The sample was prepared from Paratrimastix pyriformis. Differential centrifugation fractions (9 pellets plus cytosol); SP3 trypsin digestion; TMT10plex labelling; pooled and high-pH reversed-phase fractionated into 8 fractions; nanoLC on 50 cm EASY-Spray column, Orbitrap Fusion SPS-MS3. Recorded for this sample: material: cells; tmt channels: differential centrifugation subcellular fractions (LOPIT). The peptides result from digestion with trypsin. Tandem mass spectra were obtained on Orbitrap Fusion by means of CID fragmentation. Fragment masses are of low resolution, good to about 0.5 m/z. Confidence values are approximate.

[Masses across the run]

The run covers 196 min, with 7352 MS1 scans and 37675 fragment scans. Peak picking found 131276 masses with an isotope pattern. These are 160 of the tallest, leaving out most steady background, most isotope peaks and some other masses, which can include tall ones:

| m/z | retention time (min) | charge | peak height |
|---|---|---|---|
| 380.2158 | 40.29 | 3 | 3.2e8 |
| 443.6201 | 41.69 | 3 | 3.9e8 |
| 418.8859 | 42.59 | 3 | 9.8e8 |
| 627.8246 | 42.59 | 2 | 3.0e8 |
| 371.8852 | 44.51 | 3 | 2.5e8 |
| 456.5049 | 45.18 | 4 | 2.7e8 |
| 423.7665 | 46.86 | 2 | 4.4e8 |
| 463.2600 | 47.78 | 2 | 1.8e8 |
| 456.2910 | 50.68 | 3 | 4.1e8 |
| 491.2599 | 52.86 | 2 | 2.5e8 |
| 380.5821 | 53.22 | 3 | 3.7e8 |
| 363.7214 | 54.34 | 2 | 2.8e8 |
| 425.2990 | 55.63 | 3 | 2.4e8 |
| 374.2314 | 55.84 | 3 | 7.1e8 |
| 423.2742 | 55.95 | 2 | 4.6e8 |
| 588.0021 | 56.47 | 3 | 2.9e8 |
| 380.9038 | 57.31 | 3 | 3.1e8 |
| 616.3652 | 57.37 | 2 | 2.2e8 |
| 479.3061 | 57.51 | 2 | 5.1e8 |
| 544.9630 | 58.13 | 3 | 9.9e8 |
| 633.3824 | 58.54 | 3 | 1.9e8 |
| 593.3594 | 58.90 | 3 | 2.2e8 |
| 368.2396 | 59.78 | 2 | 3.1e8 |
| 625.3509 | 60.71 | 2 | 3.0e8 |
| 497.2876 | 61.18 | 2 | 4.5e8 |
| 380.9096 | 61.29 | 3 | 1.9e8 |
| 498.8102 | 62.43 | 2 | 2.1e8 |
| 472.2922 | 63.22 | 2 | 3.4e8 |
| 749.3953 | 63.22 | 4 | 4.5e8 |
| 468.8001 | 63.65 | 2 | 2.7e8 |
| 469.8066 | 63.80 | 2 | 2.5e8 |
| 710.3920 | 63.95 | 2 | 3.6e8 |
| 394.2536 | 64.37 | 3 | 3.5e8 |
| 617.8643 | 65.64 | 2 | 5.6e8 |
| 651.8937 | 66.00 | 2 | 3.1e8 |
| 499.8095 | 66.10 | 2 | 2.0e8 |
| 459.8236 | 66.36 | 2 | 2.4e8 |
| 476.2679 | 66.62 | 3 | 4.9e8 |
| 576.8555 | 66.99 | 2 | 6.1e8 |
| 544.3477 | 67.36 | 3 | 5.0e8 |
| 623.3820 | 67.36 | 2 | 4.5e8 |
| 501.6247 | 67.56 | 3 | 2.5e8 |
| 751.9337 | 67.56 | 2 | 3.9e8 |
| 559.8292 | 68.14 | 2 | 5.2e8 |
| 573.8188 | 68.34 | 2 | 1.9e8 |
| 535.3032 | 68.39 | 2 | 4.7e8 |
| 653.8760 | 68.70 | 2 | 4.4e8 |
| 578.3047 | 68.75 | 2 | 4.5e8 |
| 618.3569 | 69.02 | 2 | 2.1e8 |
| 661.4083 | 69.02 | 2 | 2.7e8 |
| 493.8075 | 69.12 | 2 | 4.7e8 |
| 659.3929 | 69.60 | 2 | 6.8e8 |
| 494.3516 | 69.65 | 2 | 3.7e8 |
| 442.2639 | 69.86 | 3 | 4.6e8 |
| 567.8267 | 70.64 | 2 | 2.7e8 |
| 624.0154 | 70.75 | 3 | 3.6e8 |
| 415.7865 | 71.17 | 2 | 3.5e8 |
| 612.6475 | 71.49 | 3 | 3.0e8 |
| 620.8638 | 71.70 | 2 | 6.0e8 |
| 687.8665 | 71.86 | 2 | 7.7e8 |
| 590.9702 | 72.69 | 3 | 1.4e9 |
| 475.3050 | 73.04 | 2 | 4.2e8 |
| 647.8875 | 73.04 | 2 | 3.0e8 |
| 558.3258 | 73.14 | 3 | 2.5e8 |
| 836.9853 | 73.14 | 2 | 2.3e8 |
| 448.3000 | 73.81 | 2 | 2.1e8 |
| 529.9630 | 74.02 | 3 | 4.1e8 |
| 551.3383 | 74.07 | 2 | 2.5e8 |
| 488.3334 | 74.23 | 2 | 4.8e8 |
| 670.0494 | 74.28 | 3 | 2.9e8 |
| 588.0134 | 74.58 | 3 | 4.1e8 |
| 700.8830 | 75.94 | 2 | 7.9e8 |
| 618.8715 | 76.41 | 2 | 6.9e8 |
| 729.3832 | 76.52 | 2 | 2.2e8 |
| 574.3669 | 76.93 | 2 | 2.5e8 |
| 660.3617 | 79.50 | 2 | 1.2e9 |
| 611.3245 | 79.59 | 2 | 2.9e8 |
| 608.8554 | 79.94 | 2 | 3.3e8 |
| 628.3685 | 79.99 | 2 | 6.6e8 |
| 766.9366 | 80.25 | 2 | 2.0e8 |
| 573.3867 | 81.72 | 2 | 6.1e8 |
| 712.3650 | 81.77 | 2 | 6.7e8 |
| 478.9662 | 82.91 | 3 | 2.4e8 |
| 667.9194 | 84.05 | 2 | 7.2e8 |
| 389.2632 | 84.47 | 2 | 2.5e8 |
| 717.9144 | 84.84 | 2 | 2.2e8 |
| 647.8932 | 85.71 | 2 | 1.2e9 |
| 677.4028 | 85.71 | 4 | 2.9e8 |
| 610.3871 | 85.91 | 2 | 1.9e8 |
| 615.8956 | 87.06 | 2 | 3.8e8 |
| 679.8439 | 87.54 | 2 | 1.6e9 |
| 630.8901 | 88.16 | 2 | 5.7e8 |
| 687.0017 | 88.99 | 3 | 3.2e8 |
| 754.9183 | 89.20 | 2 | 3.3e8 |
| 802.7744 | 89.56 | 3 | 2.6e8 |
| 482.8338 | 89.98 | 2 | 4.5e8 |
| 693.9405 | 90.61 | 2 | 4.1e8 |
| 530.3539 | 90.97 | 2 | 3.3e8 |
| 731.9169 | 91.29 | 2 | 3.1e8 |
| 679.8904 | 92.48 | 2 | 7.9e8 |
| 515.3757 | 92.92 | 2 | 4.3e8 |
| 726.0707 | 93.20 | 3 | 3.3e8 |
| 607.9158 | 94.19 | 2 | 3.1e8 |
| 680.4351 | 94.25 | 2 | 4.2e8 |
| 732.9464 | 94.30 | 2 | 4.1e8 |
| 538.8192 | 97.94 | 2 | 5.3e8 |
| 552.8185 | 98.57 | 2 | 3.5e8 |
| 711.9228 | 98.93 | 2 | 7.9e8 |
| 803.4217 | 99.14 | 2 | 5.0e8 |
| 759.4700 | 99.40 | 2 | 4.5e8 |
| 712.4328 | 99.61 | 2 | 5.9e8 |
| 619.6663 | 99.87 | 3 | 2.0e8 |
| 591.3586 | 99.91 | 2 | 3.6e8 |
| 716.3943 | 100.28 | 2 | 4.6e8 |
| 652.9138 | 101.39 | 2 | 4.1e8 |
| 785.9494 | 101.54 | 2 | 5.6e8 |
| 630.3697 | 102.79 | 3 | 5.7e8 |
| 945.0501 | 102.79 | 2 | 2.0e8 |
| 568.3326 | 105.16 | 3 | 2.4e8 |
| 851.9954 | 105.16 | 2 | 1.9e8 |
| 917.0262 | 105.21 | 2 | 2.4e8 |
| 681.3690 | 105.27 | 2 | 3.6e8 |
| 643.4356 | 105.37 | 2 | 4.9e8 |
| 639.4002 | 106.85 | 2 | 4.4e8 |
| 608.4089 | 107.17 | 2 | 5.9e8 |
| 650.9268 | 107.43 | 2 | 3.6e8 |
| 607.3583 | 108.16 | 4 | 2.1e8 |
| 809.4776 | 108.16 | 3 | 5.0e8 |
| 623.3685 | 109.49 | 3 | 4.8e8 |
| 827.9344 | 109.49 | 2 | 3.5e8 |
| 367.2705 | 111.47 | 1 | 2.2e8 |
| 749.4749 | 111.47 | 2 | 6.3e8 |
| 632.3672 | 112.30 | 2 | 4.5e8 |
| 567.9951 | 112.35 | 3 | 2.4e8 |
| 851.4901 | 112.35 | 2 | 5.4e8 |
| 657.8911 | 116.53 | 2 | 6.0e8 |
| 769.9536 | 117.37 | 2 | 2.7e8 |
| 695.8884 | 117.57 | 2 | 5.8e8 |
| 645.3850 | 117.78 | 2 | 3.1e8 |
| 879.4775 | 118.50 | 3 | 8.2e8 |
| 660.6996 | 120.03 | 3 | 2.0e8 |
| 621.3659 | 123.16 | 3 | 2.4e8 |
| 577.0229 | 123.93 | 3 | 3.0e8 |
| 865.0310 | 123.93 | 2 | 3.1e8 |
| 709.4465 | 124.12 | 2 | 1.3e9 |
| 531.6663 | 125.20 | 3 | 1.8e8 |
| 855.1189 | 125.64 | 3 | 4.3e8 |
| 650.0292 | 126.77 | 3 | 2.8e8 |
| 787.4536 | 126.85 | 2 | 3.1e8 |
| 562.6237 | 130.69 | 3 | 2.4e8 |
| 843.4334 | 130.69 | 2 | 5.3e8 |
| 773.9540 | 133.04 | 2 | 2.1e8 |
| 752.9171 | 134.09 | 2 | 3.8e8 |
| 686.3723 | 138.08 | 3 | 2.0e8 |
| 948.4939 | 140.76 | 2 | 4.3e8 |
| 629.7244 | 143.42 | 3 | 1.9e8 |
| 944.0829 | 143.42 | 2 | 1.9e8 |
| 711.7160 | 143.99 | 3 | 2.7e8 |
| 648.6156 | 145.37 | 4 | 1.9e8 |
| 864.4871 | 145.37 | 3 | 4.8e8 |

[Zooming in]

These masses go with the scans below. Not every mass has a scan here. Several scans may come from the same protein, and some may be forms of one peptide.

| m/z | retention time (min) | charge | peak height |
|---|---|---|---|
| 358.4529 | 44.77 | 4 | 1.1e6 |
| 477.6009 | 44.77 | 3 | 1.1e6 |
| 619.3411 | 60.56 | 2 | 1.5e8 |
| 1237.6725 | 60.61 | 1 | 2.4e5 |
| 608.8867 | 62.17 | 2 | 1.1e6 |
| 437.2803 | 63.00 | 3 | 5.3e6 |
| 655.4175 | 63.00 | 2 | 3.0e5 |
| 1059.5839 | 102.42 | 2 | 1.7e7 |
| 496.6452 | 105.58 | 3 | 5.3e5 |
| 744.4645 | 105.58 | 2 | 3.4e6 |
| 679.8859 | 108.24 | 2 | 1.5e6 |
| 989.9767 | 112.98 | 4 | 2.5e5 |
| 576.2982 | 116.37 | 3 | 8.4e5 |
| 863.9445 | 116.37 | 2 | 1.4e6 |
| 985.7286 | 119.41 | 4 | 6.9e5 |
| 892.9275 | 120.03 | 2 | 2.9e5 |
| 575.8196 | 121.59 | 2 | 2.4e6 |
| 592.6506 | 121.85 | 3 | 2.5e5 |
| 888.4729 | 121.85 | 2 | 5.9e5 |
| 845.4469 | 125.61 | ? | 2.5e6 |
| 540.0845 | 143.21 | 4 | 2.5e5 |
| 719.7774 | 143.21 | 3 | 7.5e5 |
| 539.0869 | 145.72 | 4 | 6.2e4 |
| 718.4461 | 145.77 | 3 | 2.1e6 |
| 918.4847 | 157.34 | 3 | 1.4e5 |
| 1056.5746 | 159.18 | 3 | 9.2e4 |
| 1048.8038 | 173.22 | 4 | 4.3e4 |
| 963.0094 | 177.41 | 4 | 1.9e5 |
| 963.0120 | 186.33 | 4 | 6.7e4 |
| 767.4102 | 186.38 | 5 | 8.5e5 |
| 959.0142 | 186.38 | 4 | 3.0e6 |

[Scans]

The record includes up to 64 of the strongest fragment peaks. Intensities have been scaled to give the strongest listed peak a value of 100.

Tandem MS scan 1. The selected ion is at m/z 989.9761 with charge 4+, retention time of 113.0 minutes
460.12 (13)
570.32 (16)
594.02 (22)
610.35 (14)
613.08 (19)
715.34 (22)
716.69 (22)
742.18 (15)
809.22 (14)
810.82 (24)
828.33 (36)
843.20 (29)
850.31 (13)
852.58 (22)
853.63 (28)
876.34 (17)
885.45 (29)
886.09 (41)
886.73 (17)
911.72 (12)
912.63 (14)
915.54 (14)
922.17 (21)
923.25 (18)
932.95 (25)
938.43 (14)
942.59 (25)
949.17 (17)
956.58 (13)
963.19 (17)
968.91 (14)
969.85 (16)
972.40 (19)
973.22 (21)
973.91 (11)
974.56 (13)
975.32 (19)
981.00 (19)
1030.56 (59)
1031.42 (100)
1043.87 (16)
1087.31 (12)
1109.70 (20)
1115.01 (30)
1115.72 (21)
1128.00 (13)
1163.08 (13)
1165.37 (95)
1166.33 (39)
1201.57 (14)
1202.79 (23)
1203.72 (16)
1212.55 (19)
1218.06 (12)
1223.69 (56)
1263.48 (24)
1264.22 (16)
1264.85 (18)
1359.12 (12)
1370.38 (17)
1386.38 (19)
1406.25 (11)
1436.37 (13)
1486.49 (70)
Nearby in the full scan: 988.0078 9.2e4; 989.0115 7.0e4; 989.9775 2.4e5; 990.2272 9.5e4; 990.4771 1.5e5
Explained peaks: y6+ 742.18, y9+ +TPM(+15.99) 1087.31, y17++ 949.17, y18++ +K(+229.16) 1128.00, y19++ +A 1163.08, y21++ +SD 1264.22, b4+ 610.35, b6+ +MS 828.33, b9+ +PFE 1201.57, b15++ 1030.56, b17++ +PA 1115.01, b18++ +T 1165.37, b20++ +PV 1263.48
Best match: (+229.16)-DPPAMSPFEPMSDAK(+229.16)PATPVTDQTPM(+15.99)EPEDPR at M+1 [85%]

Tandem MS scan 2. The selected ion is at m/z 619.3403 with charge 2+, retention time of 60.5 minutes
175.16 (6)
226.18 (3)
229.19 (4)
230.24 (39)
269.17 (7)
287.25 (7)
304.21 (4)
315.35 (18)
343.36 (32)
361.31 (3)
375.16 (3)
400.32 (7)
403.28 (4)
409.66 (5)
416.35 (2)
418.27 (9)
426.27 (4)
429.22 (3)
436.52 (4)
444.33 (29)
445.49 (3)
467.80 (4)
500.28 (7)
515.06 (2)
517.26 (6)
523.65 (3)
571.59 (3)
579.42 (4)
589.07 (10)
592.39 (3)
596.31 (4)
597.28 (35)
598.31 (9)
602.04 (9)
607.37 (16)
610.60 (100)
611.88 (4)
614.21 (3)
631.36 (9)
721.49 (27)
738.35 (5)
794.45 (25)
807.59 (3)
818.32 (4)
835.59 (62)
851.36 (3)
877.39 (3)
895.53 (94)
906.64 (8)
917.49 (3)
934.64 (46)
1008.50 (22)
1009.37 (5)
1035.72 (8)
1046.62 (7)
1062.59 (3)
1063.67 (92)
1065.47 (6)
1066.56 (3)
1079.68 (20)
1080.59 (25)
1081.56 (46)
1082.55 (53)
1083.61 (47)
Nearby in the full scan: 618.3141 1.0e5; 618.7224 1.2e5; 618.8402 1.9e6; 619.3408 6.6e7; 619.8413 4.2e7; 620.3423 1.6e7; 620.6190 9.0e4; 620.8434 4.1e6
Explained peaks: y1+ +R 175.16, y2+ +E 304.21, y3+ +V 403.28, y4+ +N 517.26, y5+ +N 631.36, y6+ +Y 794.45, y7+ +T 895.53, b1+ +(+229.16)-L 343.36, b2+ +T 444.33, b3+ +Y 607.37, b4+ +N 721.49, b5+ +N 835.59, b6+ +V 934.64, b7+ +E 1063.67, y2-NH3+ 287.25, y4-NH3+ 500.28, b6-NH3+ 917.49, b7-NH3+ 1046.62, a1+ 315.35, a2+ 416.35, a3+ 579.42, a5+ 807.59, a6+ 906.64, a7+ 1035.72, prec-H2O++ 610.60, b2+ isotope 445.49
Best match: (+229.16)-LTYNNVER [99%]

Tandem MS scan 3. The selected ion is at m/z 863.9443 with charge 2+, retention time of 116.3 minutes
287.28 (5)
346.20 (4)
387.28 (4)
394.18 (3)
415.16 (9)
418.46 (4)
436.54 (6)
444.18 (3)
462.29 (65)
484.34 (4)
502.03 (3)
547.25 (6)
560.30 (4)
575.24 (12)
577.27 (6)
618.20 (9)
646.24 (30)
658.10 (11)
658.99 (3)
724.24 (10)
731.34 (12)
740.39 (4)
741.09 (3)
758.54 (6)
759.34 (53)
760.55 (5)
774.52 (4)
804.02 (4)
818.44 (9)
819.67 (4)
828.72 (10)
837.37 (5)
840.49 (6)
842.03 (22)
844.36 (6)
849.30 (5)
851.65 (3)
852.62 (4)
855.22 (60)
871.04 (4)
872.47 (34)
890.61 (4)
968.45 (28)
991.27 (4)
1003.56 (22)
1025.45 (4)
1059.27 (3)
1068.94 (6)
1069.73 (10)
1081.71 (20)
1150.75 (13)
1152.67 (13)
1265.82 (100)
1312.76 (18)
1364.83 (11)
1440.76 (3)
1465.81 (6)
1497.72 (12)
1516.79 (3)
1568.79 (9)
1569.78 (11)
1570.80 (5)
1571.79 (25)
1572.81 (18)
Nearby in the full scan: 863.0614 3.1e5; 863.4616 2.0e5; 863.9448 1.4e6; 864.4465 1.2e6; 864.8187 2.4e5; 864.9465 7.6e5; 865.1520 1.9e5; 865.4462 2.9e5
Explained peaks: y4+ 462.29, y5+ +D 577.27, y6+ +F 724.24, y8+ +IM 968.45, y9+ +I 1081.71, y10+ +A 1152.67, y11+ +C(+57.02) 1312.76, y12+ +Q 1440.76, b1+ +(+229.16)-G 287.28, b2+ +Q 415.16, b3+ +C(+57.02) 575.24, b4+ +A 646.24, b5+ +I 759.34, b6+ +I 872.47, b7+ +M 1003.56, b8+ +F 1150.75, b9+ +D 1265.82, b10+ +V 1364.83, b11+ +T 1465.81, y3-NH3+ 346.20, y4-H2O+ 444.18, y5-NH3+ 560.30, y7-H2O+ 837.37, a2+ 387.28, a3+ 547.25, a4+ 618.20, a5+ 731.34, prec-H2O++ 855.22
Best match: (+229.16)-GQC(+57.02)AIIMFDVTSR [99%]

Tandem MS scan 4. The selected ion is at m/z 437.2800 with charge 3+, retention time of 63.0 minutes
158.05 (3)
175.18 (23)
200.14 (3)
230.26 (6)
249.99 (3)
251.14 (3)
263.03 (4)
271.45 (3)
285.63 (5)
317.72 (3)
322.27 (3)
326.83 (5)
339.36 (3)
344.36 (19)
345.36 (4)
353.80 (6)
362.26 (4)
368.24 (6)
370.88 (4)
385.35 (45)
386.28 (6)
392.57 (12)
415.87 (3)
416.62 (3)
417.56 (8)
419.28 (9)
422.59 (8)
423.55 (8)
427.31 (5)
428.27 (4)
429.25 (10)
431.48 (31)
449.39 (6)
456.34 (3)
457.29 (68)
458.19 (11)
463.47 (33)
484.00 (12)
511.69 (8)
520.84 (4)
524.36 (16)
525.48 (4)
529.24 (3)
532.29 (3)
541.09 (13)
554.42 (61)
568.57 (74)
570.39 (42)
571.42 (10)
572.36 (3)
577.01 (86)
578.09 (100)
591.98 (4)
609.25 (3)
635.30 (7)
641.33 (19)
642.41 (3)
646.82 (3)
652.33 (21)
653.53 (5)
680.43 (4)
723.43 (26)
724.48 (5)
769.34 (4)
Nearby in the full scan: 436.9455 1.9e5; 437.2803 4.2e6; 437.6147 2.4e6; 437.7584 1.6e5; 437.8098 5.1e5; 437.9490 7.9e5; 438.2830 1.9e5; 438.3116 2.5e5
Explained peaks: y1+ +R 175.18, y6++ 370.88, y7++ +L 427.31, y8++ +L 484.00, b1+ +(+229.16)-N 344.36, b2+ +L 457.29, b3+ +L 570.39, b4+ +A 641.33, b5+ +Q 769.34, b6++ +R 463.47, b8++ +PL 568.57, y4-NH3+ 524.36, y5-NH3+ 652.33, y6-NH3+ 723.43, a2+ 429.25, y3+ or b5++ 385.35, prec-H2O+++ 431.48, b2+ isotope 458.19, y4-NH3+ isotope 525.48, b3+ isotope 571.42, b4+ isotope 642.41, y6-NH3+ isotope 724.48
Best match: (+229.16)-NLLAQRPLR [99%]

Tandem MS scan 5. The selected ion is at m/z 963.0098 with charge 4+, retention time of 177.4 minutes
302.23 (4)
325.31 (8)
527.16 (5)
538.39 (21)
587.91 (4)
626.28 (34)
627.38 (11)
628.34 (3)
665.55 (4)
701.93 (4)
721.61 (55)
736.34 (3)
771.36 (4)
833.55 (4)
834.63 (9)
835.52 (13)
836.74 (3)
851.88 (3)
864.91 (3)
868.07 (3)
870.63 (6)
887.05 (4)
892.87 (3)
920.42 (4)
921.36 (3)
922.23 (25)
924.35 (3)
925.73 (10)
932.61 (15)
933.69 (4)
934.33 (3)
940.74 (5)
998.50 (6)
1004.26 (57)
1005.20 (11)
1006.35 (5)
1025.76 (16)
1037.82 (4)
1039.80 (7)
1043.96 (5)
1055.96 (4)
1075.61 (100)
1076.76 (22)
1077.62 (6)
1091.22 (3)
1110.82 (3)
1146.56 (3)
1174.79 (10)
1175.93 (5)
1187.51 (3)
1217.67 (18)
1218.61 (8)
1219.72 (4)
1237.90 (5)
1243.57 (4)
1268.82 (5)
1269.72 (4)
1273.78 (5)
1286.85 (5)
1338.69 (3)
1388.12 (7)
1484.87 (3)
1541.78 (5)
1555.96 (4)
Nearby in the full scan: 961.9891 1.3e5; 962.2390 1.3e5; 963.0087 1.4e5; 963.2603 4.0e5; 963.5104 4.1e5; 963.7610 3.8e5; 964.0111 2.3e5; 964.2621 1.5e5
Explained peaks: y4+ 721.61, y5+ +L 834.63, y8+ +PGS 1075.61, y8++ 538.39, y9+ +V 1174.79, y9++ 587.91, y16++ 870.63, y19++ +PVA 1004.26, y20++ +A 1039.80, y22++ +AA 1110.82, b2+ +(+42.01)-MQ 302.23, b4+ +PQ 527.16, b5+ +V 626.28, b8+ +PQF 998.50, b17++ 922.23, b21++ 1091.22, b5+ isotope 627.38, y8+ isotope 1076.76, y9+ isotope 1175.93
Best match: (+42.01)-MQPQVPQFGAM(+15.99)PQMAAAPVAAPVAGAVVPGSLPTFK(+229.16) [60%] or (+42.01)-MQPQVPQFGAMPQM(+15.99)AAAPVAAPVAGAVVPGSLPTFK(+229.16) [30%]
The peaks do not settle the modification site.

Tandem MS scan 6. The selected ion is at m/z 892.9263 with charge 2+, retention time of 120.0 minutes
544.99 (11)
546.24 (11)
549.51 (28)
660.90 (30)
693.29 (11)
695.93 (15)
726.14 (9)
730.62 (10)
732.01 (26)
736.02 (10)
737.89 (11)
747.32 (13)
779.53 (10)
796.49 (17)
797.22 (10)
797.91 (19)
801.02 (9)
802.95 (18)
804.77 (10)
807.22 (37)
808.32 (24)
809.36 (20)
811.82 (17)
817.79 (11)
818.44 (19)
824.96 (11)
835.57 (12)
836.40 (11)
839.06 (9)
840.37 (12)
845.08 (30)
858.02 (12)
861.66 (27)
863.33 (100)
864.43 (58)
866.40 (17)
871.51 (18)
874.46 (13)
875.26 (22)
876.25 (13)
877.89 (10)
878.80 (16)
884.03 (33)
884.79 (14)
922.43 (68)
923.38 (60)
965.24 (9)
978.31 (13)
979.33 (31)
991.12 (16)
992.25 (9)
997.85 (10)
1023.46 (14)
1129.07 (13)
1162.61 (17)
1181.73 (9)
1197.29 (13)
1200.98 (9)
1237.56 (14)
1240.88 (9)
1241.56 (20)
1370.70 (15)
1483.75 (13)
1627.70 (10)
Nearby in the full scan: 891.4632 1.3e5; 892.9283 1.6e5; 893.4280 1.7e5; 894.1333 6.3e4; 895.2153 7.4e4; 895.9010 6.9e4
Explained peaks: y8+ 863.33, y9+ +D 978.31, b4+ 807.22, b5+ +D 922.43, b6+ +G 979.33, prec-H2O++ 884.03, b4+ isotope 808.32, y8+ isotope 864.43
Best match: (+229.16)-WEFDDGAGEVFQR [90%]

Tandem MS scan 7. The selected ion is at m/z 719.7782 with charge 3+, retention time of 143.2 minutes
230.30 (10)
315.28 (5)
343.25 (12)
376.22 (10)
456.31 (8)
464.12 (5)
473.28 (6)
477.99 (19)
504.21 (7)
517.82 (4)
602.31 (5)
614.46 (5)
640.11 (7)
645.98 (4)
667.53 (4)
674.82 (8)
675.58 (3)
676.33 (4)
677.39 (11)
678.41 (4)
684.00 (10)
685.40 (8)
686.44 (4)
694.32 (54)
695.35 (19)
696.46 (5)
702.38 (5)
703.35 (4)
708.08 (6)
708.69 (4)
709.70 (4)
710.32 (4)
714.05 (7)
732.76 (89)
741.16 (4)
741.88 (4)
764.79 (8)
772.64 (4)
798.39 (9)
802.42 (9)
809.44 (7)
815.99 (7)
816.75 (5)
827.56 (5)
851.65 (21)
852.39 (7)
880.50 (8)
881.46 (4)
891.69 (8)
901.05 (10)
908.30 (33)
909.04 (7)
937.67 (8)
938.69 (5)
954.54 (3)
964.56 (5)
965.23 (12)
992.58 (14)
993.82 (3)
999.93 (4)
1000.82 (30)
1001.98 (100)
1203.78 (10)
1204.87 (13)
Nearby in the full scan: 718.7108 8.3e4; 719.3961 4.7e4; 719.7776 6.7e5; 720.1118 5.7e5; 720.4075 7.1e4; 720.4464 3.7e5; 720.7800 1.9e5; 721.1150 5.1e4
Explained peaks: y1+ +K(+229.16) 376.22, y2+ +Q 504.21, y3+ +W(+3.99) 694.32, y4+ +D 809.44, y5+ +A 880.50, y8+ +PLL 1203.78, y8++ 602.31, y11++ +ALR 772.64, y12++ +S 815.99, y13++ +A 851.65, y14++ +I 908.30, b1+ +(+229.16)-L 343.25, b2+ +I 456.31, b4+ +AS 614.46, b5+ +A 685.40, b6+ +L 798.39, b7+ +R 954.54, b7++ 477.99, b11++ 674.82, b12++ +D 732.76, b13++ +W(+3.99) 827.56, b14++ +Q 891.69, y3-H2O+ 676.33, y3-NH3+ 677.39, a1+ 315.28, y3-NH3+ isotope 678.41, b5+ isotope 686.44, y3+ isotope 695.35, y5+ isotope 881.46
Best match: (+229.16)-LIASALRPLLADW(+3.99)QK(+229.16) [90%]

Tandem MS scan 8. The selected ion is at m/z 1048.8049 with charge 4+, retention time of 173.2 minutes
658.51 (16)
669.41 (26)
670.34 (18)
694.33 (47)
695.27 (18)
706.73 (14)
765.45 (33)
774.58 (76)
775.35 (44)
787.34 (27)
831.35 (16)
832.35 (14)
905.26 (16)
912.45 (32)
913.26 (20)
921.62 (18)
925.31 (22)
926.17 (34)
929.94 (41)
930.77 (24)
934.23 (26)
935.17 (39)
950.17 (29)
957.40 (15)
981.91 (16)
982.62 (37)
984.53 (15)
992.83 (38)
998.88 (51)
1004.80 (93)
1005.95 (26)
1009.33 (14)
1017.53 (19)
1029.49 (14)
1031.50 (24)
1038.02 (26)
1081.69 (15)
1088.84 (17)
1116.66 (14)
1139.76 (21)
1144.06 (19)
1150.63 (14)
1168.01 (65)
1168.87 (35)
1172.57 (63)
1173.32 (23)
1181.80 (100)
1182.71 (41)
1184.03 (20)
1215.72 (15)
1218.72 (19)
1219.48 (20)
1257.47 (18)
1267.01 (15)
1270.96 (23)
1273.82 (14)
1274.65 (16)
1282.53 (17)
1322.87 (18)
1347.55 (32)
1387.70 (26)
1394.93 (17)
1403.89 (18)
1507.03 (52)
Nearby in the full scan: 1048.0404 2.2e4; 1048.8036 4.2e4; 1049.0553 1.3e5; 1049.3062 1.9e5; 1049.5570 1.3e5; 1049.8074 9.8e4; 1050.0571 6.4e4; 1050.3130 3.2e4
Explained peaks: y7+ 765.45, y8+ +F 912.45, y11+ +PTA 1181.80, y12++ +R 669.41, y14++ +PL 774.58, y18++ 981.91, y21++ +GWQ 1168.01, y23++ +QT 1282.53, b5+ 787.34, b6+ +F 934.23, b7+ +P 1031.50, b9+ +DQ 1274.65, b10+ +I 1387.70, b18++ 1172.57, b19++ +S 1215.72, y8+ isotope 913.26, y11+ isotope 1182.71
Best match: (+229.16)-ESPDEFPDQILEQTGWQLSTNPLRPTAFPALVLPR [90%]

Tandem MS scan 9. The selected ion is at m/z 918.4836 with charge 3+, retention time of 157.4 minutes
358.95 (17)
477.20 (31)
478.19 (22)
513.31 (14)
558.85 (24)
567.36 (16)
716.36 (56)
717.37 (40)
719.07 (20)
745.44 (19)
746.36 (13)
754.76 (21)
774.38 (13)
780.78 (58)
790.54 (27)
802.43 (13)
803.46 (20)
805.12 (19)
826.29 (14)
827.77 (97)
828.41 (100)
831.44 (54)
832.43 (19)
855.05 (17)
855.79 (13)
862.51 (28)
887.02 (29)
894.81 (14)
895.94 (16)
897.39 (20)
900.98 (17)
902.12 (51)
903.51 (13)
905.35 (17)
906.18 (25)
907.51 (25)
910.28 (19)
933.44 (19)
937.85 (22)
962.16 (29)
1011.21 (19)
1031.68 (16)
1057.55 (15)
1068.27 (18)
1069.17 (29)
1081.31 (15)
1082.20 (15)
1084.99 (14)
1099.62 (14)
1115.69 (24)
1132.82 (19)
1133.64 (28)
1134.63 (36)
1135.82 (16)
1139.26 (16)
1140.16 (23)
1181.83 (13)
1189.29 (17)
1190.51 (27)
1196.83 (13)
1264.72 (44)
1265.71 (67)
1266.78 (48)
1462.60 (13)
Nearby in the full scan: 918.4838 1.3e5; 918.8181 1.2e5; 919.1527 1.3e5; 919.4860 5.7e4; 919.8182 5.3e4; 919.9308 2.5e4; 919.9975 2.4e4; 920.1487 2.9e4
Explained peaks: y2+ +TK(+229.16) 477.20, y5+ +PAA 716.36, y6+ +D 831.44, y8+ +EA 1031.68, y12++ 745.44, b5+ 802.43, b6+ +M 933.44, b9+ +TVM 1264.72, b12++ +PVV 780.78, b15++ +YEA 962.16, b19++ 1139.26, a5+ 774.38, y15-H2O++ or y7+ 902.12, b17++ or y18++ 1068.27, y6+ isotope 832.43
Best match: (+229.16)-VC(+57.02)ELAMTVMPVVYEADPAATK(+229.16) [99%]

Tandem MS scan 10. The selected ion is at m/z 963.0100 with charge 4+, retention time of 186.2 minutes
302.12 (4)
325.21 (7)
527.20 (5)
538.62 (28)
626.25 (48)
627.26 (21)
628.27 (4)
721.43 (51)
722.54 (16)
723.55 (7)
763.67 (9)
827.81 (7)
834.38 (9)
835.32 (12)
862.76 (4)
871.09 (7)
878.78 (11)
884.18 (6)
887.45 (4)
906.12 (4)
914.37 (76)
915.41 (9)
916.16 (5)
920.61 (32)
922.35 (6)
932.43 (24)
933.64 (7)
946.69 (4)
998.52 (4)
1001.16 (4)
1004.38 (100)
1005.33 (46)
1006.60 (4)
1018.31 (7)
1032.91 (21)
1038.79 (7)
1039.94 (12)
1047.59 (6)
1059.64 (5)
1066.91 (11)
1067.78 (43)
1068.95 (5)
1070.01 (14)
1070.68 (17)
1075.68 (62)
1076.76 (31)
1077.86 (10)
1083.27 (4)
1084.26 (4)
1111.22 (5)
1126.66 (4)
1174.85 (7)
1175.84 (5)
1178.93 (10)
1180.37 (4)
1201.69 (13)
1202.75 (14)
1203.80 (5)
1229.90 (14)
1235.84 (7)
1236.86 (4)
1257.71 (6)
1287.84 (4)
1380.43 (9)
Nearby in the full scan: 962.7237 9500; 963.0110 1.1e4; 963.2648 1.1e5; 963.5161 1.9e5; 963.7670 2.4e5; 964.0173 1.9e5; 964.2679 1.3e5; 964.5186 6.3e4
Explained peaks: y4+ 721.43, y8+ 1075.68, y8++ 538.62, y9+ +V 1174.85, y15++ 835.32, y17++ +AA 906.12, y19++ +PV 1004.38, y20++ +A 1039.94, b2+ +(+42.01)-MQ 302.12, b4+ +PQ 527.20, b5+ +V 626.25, b8+ +PQF 998.52, b10+ +GA 1126.66, b11+ +M 1257.71, y18-H2O++ 946.69, y5+ or b7-NH3+ 834.38, b5+ isotope 627.26, y4+ isotope 722.54, y8+ isotope 1076.76, y9+ isotope 1175.84
Best match: (+42.01)-MQPQVPQFGAMPQM(+15.99)AAAPVAAPVAGAVVPGSLPTFK(+229.16) [65%] or (+42.01)-MQPQVPQFGAM(+15.99)PQMAAAPVAAPVAGAVVPGSLPTFK(+229.16) [25%]
The peaks do not settle the modification site.

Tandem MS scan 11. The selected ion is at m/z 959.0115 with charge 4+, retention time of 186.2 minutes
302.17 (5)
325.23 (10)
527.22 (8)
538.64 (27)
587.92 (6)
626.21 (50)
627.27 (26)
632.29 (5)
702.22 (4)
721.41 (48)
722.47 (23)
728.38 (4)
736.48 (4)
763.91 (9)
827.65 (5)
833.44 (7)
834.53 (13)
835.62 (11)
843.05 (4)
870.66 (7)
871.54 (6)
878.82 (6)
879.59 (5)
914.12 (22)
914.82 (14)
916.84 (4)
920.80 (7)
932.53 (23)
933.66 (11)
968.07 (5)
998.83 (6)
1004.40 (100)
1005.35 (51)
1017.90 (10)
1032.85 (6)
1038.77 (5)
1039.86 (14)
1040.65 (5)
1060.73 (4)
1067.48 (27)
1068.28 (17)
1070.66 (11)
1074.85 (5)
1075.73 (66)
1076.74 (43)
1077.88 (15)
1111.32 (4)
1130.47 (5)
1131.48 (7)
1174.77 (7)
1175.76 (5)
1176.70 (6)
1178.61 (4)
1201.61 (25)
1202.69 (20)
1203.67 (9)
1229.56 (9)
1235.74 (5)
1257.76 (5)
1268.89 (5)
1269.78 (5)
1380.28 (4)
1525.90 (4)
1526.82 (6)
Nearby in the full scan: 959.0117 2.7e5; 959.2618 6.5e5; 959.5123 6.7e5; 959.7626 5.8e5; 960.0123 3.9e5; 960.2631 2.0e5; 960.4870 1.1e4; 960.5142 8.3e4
Explained peaks: y4+ 721.41, y5+ +L 834.53, y8+ +PGS 1075.73, y8++ 538.64, y9+ +V 1174.77, y9++ 587.92, y16++ 870.66, y19++ +PVA 1004.40, y20++ +A 1039.86, b2+ +(+42.01)-MQ 302.17, b4+ +PQ 527.22, b5+ +V 626.21, b11+ 1257.76, b17++ 914.12, b22++ 1131.48, b7-H2O+ 833.44, a11+ 1229.56, b5+ isotope 627.27, y4+ isotope 722.47, y8+ isotope 1076.74, y9+ isotope 1175.76
Best match: (+42.01)-MQPQVPQFGAMPQMAAAPVAAPVAGAVVPGSLPTFK(+229.16) [90%]

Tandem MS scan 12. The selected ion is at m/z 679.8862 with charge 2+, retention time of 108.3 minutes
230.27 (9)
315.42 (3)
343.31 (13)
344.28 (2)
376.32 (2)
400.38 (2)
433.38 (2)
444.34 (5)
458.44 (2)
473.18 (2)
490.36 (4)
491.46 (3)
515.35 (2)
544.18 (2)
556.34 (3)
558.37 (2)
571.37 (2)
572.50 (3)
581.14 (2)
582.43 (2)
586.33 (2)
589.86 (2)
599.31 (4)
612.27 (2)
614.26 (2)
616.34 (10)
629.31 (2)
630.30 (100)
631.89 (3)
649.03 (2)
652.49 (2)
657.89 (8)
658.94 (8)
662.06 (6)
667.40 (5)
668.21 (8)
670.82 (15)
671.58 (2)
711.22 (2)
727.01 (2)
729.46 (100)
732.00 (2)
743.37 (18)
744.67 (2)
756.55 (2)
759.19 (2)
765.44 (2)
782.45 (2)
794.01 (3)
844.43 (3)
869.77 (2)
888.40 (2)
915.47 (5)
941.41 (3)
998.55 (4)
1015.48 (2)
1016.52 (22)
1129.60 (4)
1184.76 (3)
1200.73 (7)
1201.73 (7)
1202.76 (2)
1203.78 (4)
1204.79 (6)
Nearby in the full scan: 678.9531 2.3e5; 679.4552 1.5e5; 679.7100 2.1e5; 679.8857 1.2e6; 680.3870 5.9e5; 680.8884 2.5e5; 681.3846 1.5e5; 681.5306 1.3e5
Explained peaks: y5+ 616.34, y6+ +I 729.46, y7+ +D 844.43, y8+ +A 915.47, y9+ +T 1016.52, b1+ +(+229.16)-L 343.31, b2+ +T 444.34, b3+ +A 515.35, b4+ +D 630.30, b5+ +I 743.37, b7+ +PT 941.41, b9+ +GW 1184.76, y5-NH3+ 599.31, prec-H2O++ 670.82
Best match: (+229.16)-LTADIPTGWR [99%]

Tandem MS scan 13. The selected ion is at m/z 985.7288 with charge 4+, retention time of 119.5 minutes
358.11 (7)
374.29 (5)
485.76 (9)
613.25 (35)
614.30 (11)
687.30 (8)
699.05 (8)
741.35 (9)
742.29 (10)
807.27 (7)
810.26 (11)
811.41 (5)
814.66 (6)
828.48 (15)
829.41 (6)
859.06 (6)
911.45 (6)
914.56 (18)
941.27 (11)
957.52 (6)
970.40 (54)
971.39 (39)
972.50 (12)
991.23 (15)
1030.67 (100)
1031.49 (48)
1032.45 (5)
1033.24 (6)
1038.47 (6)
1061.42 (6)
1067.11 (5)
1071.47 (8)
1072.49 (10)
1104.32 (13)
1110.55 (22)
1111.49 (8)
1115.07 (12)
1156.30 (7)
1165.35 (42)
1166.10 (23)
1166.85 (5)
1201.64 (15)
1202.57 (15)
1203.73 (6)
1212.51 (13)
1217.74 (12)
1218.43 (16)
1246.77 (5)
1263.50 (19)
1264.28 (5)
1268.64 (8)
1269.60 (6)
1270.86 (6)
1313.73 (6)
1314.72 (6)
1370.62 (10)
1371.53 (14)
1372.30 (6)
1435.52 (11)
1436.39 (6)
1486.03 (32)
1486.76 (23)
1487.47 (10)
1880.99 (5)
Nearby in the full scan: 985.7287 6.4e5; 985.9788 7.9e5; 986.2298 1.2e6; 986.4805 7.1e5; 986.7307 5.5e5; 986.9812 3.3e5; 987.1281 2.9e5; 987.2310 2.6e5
Explained peaks: y5+ 613.25, y6+ +E 742.29, y8+ +PM 970.40, y8++ 485.76, y9+ +T 1071.47, y11+ +DQ 1314.72, y17+ 1880.99, y17++ 941.27, y20++ +DAK(+229.16) 1212.51, y23++ +PMS 1370.62, y26+++ +PFE 1038.47, b5+ 741.35, b6+ +S 828.48, b8+ +PF 1072.49, b9+ +E 1201.64, b15++ 1030.67, b18++ +PAT 1165.35, b20++ +PV 1263.50, b21++ +T 1313.73, b22++ +D 1371.53, b23++ +Q 1435.52, b24++ +T 1486.03, y18-H2O++ 1110.55, b18-H2O++ 1156.30, y5+ isotope 614.30, b6+ isotope 829.41, y8+ isotope 971.39
Best match: (+229.16)-DPPAMSPFEPMSDAK(+229.16)PATPVTDQTPMEPEDPR [99%]

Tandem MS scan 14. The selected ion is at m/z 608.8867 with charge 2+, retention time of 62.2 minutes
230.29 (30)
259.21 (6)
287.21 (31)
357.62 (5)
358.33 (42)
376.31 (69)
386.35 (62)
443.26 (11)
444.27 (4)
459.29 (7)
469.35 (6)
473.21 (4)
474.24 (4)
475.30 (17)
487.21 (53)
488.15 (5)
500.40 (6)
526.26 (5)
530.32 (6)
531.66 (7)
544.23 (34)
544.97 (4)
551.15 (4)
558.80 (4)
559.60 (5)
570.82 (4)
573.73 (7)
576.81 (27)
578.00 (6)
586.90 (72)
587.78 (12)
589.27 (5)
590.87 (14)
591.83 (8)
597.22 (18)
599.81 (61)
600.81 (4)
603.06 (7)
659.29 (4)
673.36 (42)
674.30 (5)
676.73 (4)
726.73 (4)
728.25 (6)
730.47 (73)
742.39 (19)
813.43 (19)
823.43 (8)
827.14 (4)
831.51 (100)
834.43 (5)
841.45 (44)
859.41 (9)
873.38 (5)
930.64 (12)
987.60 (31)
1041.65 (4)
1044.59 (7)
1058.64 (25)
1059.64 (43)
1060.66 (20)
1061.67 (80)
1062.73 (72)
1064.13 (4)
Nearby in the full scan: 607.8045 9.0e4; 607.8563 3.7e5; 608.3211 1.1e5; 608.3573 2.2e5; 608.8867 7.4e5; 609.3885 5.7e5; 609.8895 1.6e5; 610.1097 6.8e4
Explained peaks: y1+ +K(+229.16) 376.31, y2+ +V 475.30, y4+ +PT 673.36, y5+ +G 730.47, y6+ +T 831.51, y7+ +V 930.64, b1+ +(+229.16)-G 287.21, b2+ +V 386.35, b3+ +T 487.21, b4+ +G 544.23, b6+ +PT 742.39, b7+ +V 841.45, b3-H2O+ 469.35, b4-H2O+ 526.26, b7-H2O+ 823.43, a1+ 259.21, a3+ 459.29, a2+ or y1-H2O+ 358.33, y6-H2O+ or a7+ 813.43, prec-H2O++ 599.81, b3+ isotope 488.15, y4+ isotope 674.30
Best match: (+229.16)-GVTGPTVK(+229.16) [99%]

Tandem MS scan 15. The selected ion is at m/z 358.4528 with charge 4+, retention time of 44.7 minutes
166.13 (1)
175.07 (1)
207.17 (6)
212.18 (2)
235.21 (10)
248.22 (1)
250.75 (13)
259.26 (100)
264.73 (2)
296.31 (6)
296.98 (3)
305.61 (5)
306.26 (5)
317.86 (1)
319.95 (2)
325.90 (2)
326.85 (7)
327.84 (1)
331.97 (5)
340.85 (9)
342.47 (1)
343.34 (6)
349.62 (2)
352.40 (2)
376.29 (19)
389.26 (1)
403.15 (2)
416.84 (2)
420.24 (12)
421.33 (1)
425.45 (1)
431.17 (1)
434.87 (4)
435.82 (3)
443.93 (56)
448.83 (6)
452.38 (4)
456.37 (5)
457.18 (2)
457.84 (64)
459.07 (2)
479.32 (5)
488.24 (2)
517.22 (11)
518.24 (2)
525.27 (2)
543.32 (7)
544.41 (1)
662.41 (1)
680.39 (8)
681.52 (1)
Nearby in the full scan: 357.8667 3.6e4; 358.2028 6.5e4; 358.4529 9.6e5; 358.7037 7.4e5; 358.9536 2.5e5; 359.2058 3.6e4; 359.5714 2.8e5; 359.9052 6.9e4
Explained peaks: y2+ +MR 306.26, y3+ +N 420.24, y4+ +P 517.22, y4++ 259.26, y6++ +PH 376.29, y8++ +SH 488.24, b1+ +(+229.16)-L 343.34, b2+ +L 456.37, b3+ +S 543.32, b4+ +H 680.39, b4++ 340.85, b6++ +PH 457.84, y3+ isotope 421.33, b2+ isotope 457.18, y4+ isotope 518.24, b3+ isotope 544.41, b4+ isotope 681.52
Best match: (+229.16)-LLSHPHPNMR [99%]

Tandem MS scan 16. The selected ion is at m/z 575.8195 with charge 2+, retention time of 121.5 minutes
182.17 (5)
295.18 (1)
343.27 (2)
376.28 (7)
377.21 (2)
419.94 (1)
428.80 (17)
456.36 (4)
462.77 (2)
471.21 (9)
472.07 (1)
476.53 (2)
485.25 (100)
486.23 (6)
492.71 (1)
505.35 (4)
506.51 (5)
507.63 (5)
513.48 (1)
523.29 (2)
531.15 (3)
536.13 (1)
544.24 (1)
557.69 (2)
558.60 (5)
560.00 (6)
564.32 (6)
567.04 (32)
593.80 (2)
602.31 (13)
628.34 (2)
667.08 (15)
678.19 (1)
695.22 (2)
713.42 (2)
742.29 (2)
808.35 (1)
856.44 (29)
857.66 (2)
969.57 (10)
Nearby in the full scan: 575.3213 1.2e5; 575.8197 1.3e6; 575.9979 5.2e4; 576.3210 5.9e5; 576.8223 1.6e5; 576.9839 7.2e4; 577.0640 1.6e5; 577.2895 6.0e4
Explained peaks: y1+ +Y 182.17, y2+ +L 295.18, y6+ 695.22, b1+ +(+229.16)-L 343.27, b2+ +I 456.36, b6+ 856.44, b7+ +L 969.57, y4-H2O+ 505.35, a3+ 485.25, prec-H2O++ 567.04
Best match: (+229.16)-LIGDNNLY [99%]

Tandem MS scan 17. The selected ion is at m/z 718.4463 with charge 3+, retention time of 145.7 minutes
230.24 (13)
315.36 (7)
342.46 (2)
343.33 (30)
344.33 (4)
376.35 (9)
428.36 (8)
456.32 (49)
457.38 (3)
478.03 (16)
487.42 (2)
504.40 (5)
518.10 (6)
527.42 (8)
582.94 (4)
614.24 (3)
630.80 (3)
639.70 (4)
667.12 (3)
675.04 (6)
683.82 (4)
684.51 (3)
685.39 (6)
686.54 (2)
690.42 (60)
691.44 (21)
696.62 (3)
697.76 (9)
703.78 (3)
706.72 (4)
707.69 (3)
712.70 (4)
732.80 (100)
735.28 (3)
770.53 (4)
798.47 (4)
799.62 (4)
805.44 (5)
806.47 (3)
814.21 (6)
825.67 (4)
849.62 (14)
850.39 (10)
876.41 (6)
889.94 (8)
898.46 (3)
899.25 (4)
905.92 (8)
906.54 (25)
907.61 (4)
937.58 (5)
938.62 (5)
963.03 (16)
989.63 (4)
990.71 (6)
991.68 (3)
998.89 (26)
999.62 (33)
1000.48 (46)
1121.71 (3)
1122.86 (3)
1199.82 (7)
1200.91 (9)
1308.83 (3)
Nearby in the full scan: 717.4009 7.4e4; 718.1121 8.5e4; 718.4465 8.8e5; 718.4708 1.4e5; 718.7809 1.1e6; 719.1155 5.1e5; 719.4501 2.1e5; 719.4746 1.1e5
Against scan 7, the neutral mass is about 4.00 Da lighter. Recurring here: scan 7's b2+, b5+, b6+, b7++, b11++, b12++, y1+ and y2+. Shifted by that mass, divided by the ion's charge: that scan's b13++ to 825.67, y3+ to 690.42, y4+ to 805.44, y8+ to 1199.82, y12++ to 814.21.
Explained peaks: y1+ +K(+229.16) 376.35, y2+ +Q 504.40, y3+ +W 690.42, y4+ +D 805.44, y6+ +LA 989.63, y8+ +PL 1199.82, y12++ 814.21, y13++ +A 849.62, y14++ +I 906.54, b1+ +(+229.16)-L 343.33, b2+ +I 456.32, b3+ +A 527.42, b5+ +SA 685.39, b6+ +L 798.47, b7++ +R 478.03, b9++ +PL 582.94, b10++ +L 639.70, b11++ +A 675.04, b12++ +D 732.80, b13++ +W 825.67, y2-NH3+ 487.42, a1+ 315.36, a2+ 428.36, b2+ isotope 457.38, b5+ isotope 686.54, y3+ isotope 691.44, y4+ isotope 806.47
Best match: (+229.16)-LIASALRPLLADWQK(+229.16) [99%]

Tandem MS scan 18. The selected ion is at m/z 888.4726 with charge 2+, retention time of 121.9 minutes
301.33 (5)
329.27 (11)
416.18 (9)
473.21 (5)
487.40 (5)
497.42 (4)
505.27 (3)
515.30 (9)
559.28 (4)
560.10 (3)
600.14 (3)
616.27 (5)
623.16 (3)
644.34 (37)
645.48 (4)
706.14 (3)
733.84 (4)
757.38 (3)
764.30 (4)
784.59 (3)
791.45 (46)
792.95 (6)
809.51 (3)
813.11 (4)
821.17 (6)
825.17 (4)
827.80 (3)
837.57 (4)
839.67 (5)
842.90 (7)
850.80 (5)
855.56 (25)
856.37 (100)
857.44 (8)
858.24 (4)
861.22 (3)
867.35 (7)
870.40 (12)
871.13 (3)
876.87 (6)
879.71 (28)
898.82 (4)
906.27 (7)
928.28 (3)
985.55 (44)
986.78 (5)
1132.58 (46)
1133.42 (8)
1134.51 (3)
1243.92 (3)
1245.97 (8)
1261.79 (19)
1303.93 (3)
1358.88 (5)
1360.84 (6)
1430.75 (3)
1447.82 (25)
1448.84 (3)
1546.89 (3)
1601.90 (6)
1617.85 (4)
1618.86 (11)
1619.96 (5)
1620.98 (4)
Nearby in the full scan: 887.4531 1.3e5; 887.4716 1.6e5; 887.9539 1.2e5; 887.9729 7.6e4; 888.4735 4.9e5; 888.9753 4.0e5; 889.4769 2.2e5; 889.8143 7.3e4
Explained peaks: y6+ 791.45, y9+ +PED 1132.58, y10+ +E 1261.79, y11+ +V 1360.84, y12+ +S 1447.82, b1+ +(+229.16)-V 329.27, b2+ +S 416.18, b3+ +V 515.30, b6+ +EPE 870.40, b7+ +D 985.55, b10+ +FIL 1358.88, b12+ +NE 1601.90, y12-NH3+ 1430.75, b3-H2O+ 497.42, a1+ 301.33, a3+ 487.40, a4+ 616.27, y5+ or b4+ 644.34, prec-H2O++ 879.71, y9+ isotope 1133.42, y12+ isotope 1448.84
Best match: (+229.16)-VSVEPEDFILNER [99%]

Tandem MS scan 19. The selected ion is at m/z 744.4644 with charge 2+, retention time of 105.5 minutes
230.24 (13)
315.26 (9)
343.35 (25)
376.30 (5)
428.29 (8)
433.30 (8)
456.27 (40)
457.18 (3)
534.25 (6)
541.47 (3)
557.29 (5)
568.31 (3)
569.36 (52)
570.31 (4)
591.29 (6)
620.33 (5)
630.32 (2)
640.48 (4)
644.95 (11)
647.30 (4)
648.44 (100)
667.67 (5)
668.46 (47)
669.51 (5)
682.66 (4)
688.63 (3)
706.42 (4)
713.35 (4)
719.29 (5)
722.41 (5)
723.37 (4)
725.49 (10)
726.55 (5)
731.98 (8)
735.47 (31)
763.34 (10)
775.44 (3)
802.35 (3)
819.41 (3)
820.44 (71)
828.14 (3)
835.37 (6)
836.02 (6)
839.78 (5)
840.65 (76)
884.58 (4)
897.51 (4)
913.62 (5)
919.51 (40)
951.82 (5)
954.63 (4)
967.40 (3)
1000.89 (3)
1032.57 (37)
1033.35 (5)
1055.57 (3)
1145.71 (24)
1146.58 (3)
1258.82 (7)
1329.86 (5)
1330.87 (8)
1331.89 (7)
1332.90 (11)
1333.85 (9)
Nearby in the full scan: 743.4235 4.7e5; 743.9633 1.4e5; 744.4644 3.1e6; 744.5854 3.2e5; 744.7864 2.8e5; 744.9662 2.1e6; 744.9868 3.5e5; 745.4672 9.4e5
Explained peaks: y1+ +K(+229.16) 376.30, y2+ +G 433.30, y3+ +T 534.25, y4+ +G 591.29, y5+ +G 648.44, y6+ +D 763.34, y7+ +G 820.44, y8+ +V 919.51, y9+ +L 1032.57, y10+ +I 1145.71, b1+ +(+229.16)-L 343.35, b2+ +I 456.27, b3+ +L 569.36, b4+ +V 668.46, b5+ +G 725.49, b6+ +D 840.65, b7+ +G 897.51, b8+ +G 954.63, b9+ +T 1055.57, y5-H2O+ 630.32, y7-H2O+ 802.35, a1+ 315.26, a2+ 428.29, a3+ 541.47, a4+ 640.48, prec-H2O++ 735.47, b2+ isotope 457.18, b3+ isotope 570.31, b4+ isotope 669.51, b5+ isotope 726.55, y10+ isotope 1146.58
Best match: (+229.16)-LILVGDGGTGK(+229.16) [99%]

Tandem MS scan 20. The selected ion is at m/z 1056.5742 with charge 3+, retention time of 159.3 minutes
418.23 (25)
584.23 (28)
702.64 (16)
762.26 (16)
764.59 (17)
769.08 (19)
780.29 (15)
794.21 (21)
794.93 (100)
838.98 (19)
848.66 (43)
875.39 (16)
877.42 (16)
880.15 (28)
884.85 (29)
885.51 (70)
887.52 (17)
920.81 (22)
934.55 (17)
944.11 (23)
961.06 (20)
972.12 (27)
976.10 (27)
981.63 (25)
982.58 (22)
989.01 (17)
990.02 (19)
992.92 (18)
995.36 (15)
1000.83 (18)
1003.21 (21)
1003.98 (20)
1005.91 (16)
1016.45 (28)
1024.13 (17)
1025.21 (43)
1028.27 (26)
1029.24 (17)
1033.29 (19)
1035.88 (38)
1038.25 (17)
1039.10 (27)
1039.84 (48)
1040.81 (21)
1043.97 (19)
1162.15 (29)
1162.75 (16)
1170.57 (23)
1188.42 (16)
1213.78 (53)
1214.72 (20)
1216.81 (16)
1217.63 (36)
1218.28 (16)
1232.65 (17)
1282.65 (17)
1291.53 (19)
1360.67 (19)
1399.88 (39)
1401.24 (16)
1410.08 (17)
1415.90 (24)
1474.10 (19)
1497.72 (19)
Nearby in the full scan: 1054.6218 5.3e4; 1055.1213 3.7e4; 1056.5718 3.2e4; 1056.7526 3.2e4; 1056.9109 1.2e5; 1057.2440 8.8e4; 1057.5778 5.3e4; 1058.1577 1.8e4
Explained peaks: y3+ +WGR 418.23, y8+ 887.52, y12+ 1213.78, y14+ +AD 1399.88, y17++ +PQA 848.66, y18++ +G 877.42, b10+ 1216.81, b13+ +GAA 1415.90, b17++ 885.51, b18++ +A 920.81, b30++ 1497.72, y12+ isotope 1214.72
Best match: (+229.16)-ALGLPLPPVEGAAGPQAADPGTAEGLVAWGR [90%]

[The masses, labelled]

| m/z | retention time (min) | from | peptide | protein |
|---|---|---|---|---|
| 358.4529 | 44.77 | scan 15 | (+229.16)-LLSHPHPNMR | ornithine decarboxylase (A0ABQ8UN30) |
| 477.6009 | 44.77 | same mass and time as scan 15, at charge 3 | (+229.16)-LLSHPHPNMR | ornithine decarboxylase (A0ABQ8UN30) |
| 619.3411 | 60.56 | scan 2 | (+229.16)-LTYNNVER | GTP-binding nuclear protein (A0ABQ8UYU6) |
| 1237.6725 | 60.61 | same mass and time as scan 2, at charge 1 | (+229.16)-LTYNNVER | GTP-binding nuclear protein (A0ABQ8UYU6) |
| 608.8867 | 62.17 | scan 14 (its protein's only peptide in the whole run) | (+229.16)-GVTGPTVK(+229.16) | Meiotic nuclear division protein 1 (A0ABQ8ULH7) (rests on one peptide) |
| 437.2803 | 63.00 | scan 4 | (+229.16)-NLLAQRPLR | ornithine decarboxylase (A0ABQ8UN30) |
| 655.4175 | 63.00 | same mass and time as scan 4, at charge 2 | (+229.16)-NLLAQRPLR | ornithine decarboxylase (A0ABQ8UN30) |
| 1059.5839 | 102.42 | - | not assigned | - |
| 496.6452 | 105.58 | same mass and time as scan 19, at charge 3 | (+229.16)-LILVGDGGTGK(+229.16) | GTP-binding nuclear protein (A0ABQ8UYU6) |
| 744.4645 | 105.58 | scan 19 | (+229.16)-LILVGDGGTGK(+229.16) | GTP-binding nuclear protein (A0ABQ8UYU6) |
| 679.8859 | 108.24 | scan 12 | (+229.16)-LTADIPTGWR | LicD/FKTN/FKRP nucleotidyltransferase domain-containing protein (A0ABQ8UG19) |
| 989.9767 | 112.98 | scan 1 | (+229.16)-DPPAMSPFEPMSDAK(+229.16)PATPVTDQTPM(+15.99)EPEDPR at M+1 | ornithine decarboxylase (A0ABQ8UN30) |
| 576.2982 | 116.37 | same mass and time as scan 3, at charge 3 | (+229.16)-GQC(+57.02)AIIMFDVTSR | GTP-binding nuclear protein (A0ABQ8UYU6) |
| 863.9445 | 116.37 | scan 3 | (+229.16)-GQC(+57.02)AIIMFDVTSR | GTP-binding nuclear protein (A0ABQ8UYU6) |
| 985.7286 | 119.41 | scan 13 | (+229.16)-DPPAMSPFEPMSDAK(+229.16)PATPVTDQTPMEPEDPR | ornithine decarboxylase (A0ABQ8UN30) |
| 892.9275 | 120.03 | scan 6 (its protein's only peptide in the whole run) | (+229.16)-WEFDDGAGEVFQR | Uncharacterized protein (A0ABQ8UL83) (rests on one peptide) |
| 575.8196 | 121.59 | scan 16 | (+229.16)-LIGDNNLY | GTP-binding nuclear protein (A0ABQ8UYU6) |
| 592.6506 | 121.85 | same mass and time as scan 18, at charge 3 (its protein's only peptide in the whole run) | (+229.16)-VSVEPEDFILNER | Uncharacterized protein (A0ABQ8UQ27) (rests on one peptide) |
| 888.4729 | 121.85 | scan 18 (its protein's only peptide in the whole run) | (+229.16)-VSVEPEDFILNER | Uncharacterized protein (A0ABQ8UQ27) (rests on one peptide) |
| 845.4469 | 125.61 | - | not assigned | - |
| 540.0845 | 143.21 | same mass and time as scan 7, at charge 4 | (+229.16)-LIASALRPLLADW(+3.99)QK(+229.16) | ornithine decarboxylase (A0ABQ8UN30) |
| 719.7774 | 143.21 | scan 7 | (+229.16)-LIASALRPLLADW(+3.99)QK(+229.16) | ornithine decarboxylase (A0ABQ8UN30) |
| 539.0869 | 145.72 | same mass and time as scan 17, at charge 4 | (+229.16)-LIASALRPLLADWQK(+229.16) | ornithine decarboxylase (A0ABQ8UN30) |
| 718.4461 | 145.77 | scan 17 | (+229.16)-LIASALRPLLADWQK(+229.16) | ornithine decarboxylase (A0ABQ8UN30) |
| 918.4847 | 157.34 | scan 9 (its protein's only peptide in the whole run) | (+229.16)-VC(+57.02)ELAMTVMPVVYEADPAATK(+229.16) | Uncharacterized protein (A0ABQ8U5R7) (rests on one peptide) |
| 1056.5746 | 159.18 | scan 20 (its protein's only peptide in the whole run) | (+229.16)-ALGLPLPPVEGAAGPQAADPGTAEGLVAWGR | Non-specific serine/threonine protein kinase (A0ABQ8U5P7) (rests on one peptide) |
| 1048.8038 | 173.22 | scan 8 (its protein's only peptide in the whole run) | (+229.16)-ESPDEFPDQILEQTGWQLSTNPLRPTAFPALVLPR | G-protein coupled receptors family 2 profile 2 domain-containing protein (A0ABQ8U1Q1) (rests on one peptide) |
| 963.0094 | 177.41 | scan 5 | (+42.01)-MQPQVPQFGAM(+15.99)PQMAAAPVAAPVAGAVVPGSLPTFK(+229.16) (site uncertain) | GTP-binding nuclear protein (A0ABQ8UYU6) |
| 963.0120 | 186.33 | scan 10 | (+42.01)-MQPQVPQFGAMPQM(+15.99)AAAPVAAPVAGAVVPGSLPTFK(+229.16) (site uncertain) | GTP-binding nuclear protein (A0ABQ8UYU6) |
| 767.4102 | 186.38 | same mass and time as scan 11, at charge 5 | (+42.01)-MQPQVPQFGAMPQMAAAPVAAPVAGAVVPGSLPTFK(+229.16) | GTP-binding nuclear protein (A0ABQ8UYU6) |
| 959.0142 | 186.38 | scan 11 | (+42.01)-MQPQVPQFGAMPQMAAAPVAAPVAGAVVPGSLPTFK(+229.16) | GTP-binding nuclear protein (A0ABQ8UYU6) |

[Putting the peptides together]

- Scans 1, 4, 7, 13, 15 and 17: 4 peptides of ornithine decarboxylase (PAPYR_3205, A0ABQ8UN30). These scans cover residues 31-39, 144-153, 294-308 and 345-376 of its 455 residues.
- Scans 2, 3, 5, 10, 11, 16 and 19: 5 peptides of GTP-binding nuclear protein (PAPYR_169, A0ABQ8UYU6). These scans cover residues 1-47, 107-127 and 192-199 of its 241 residues.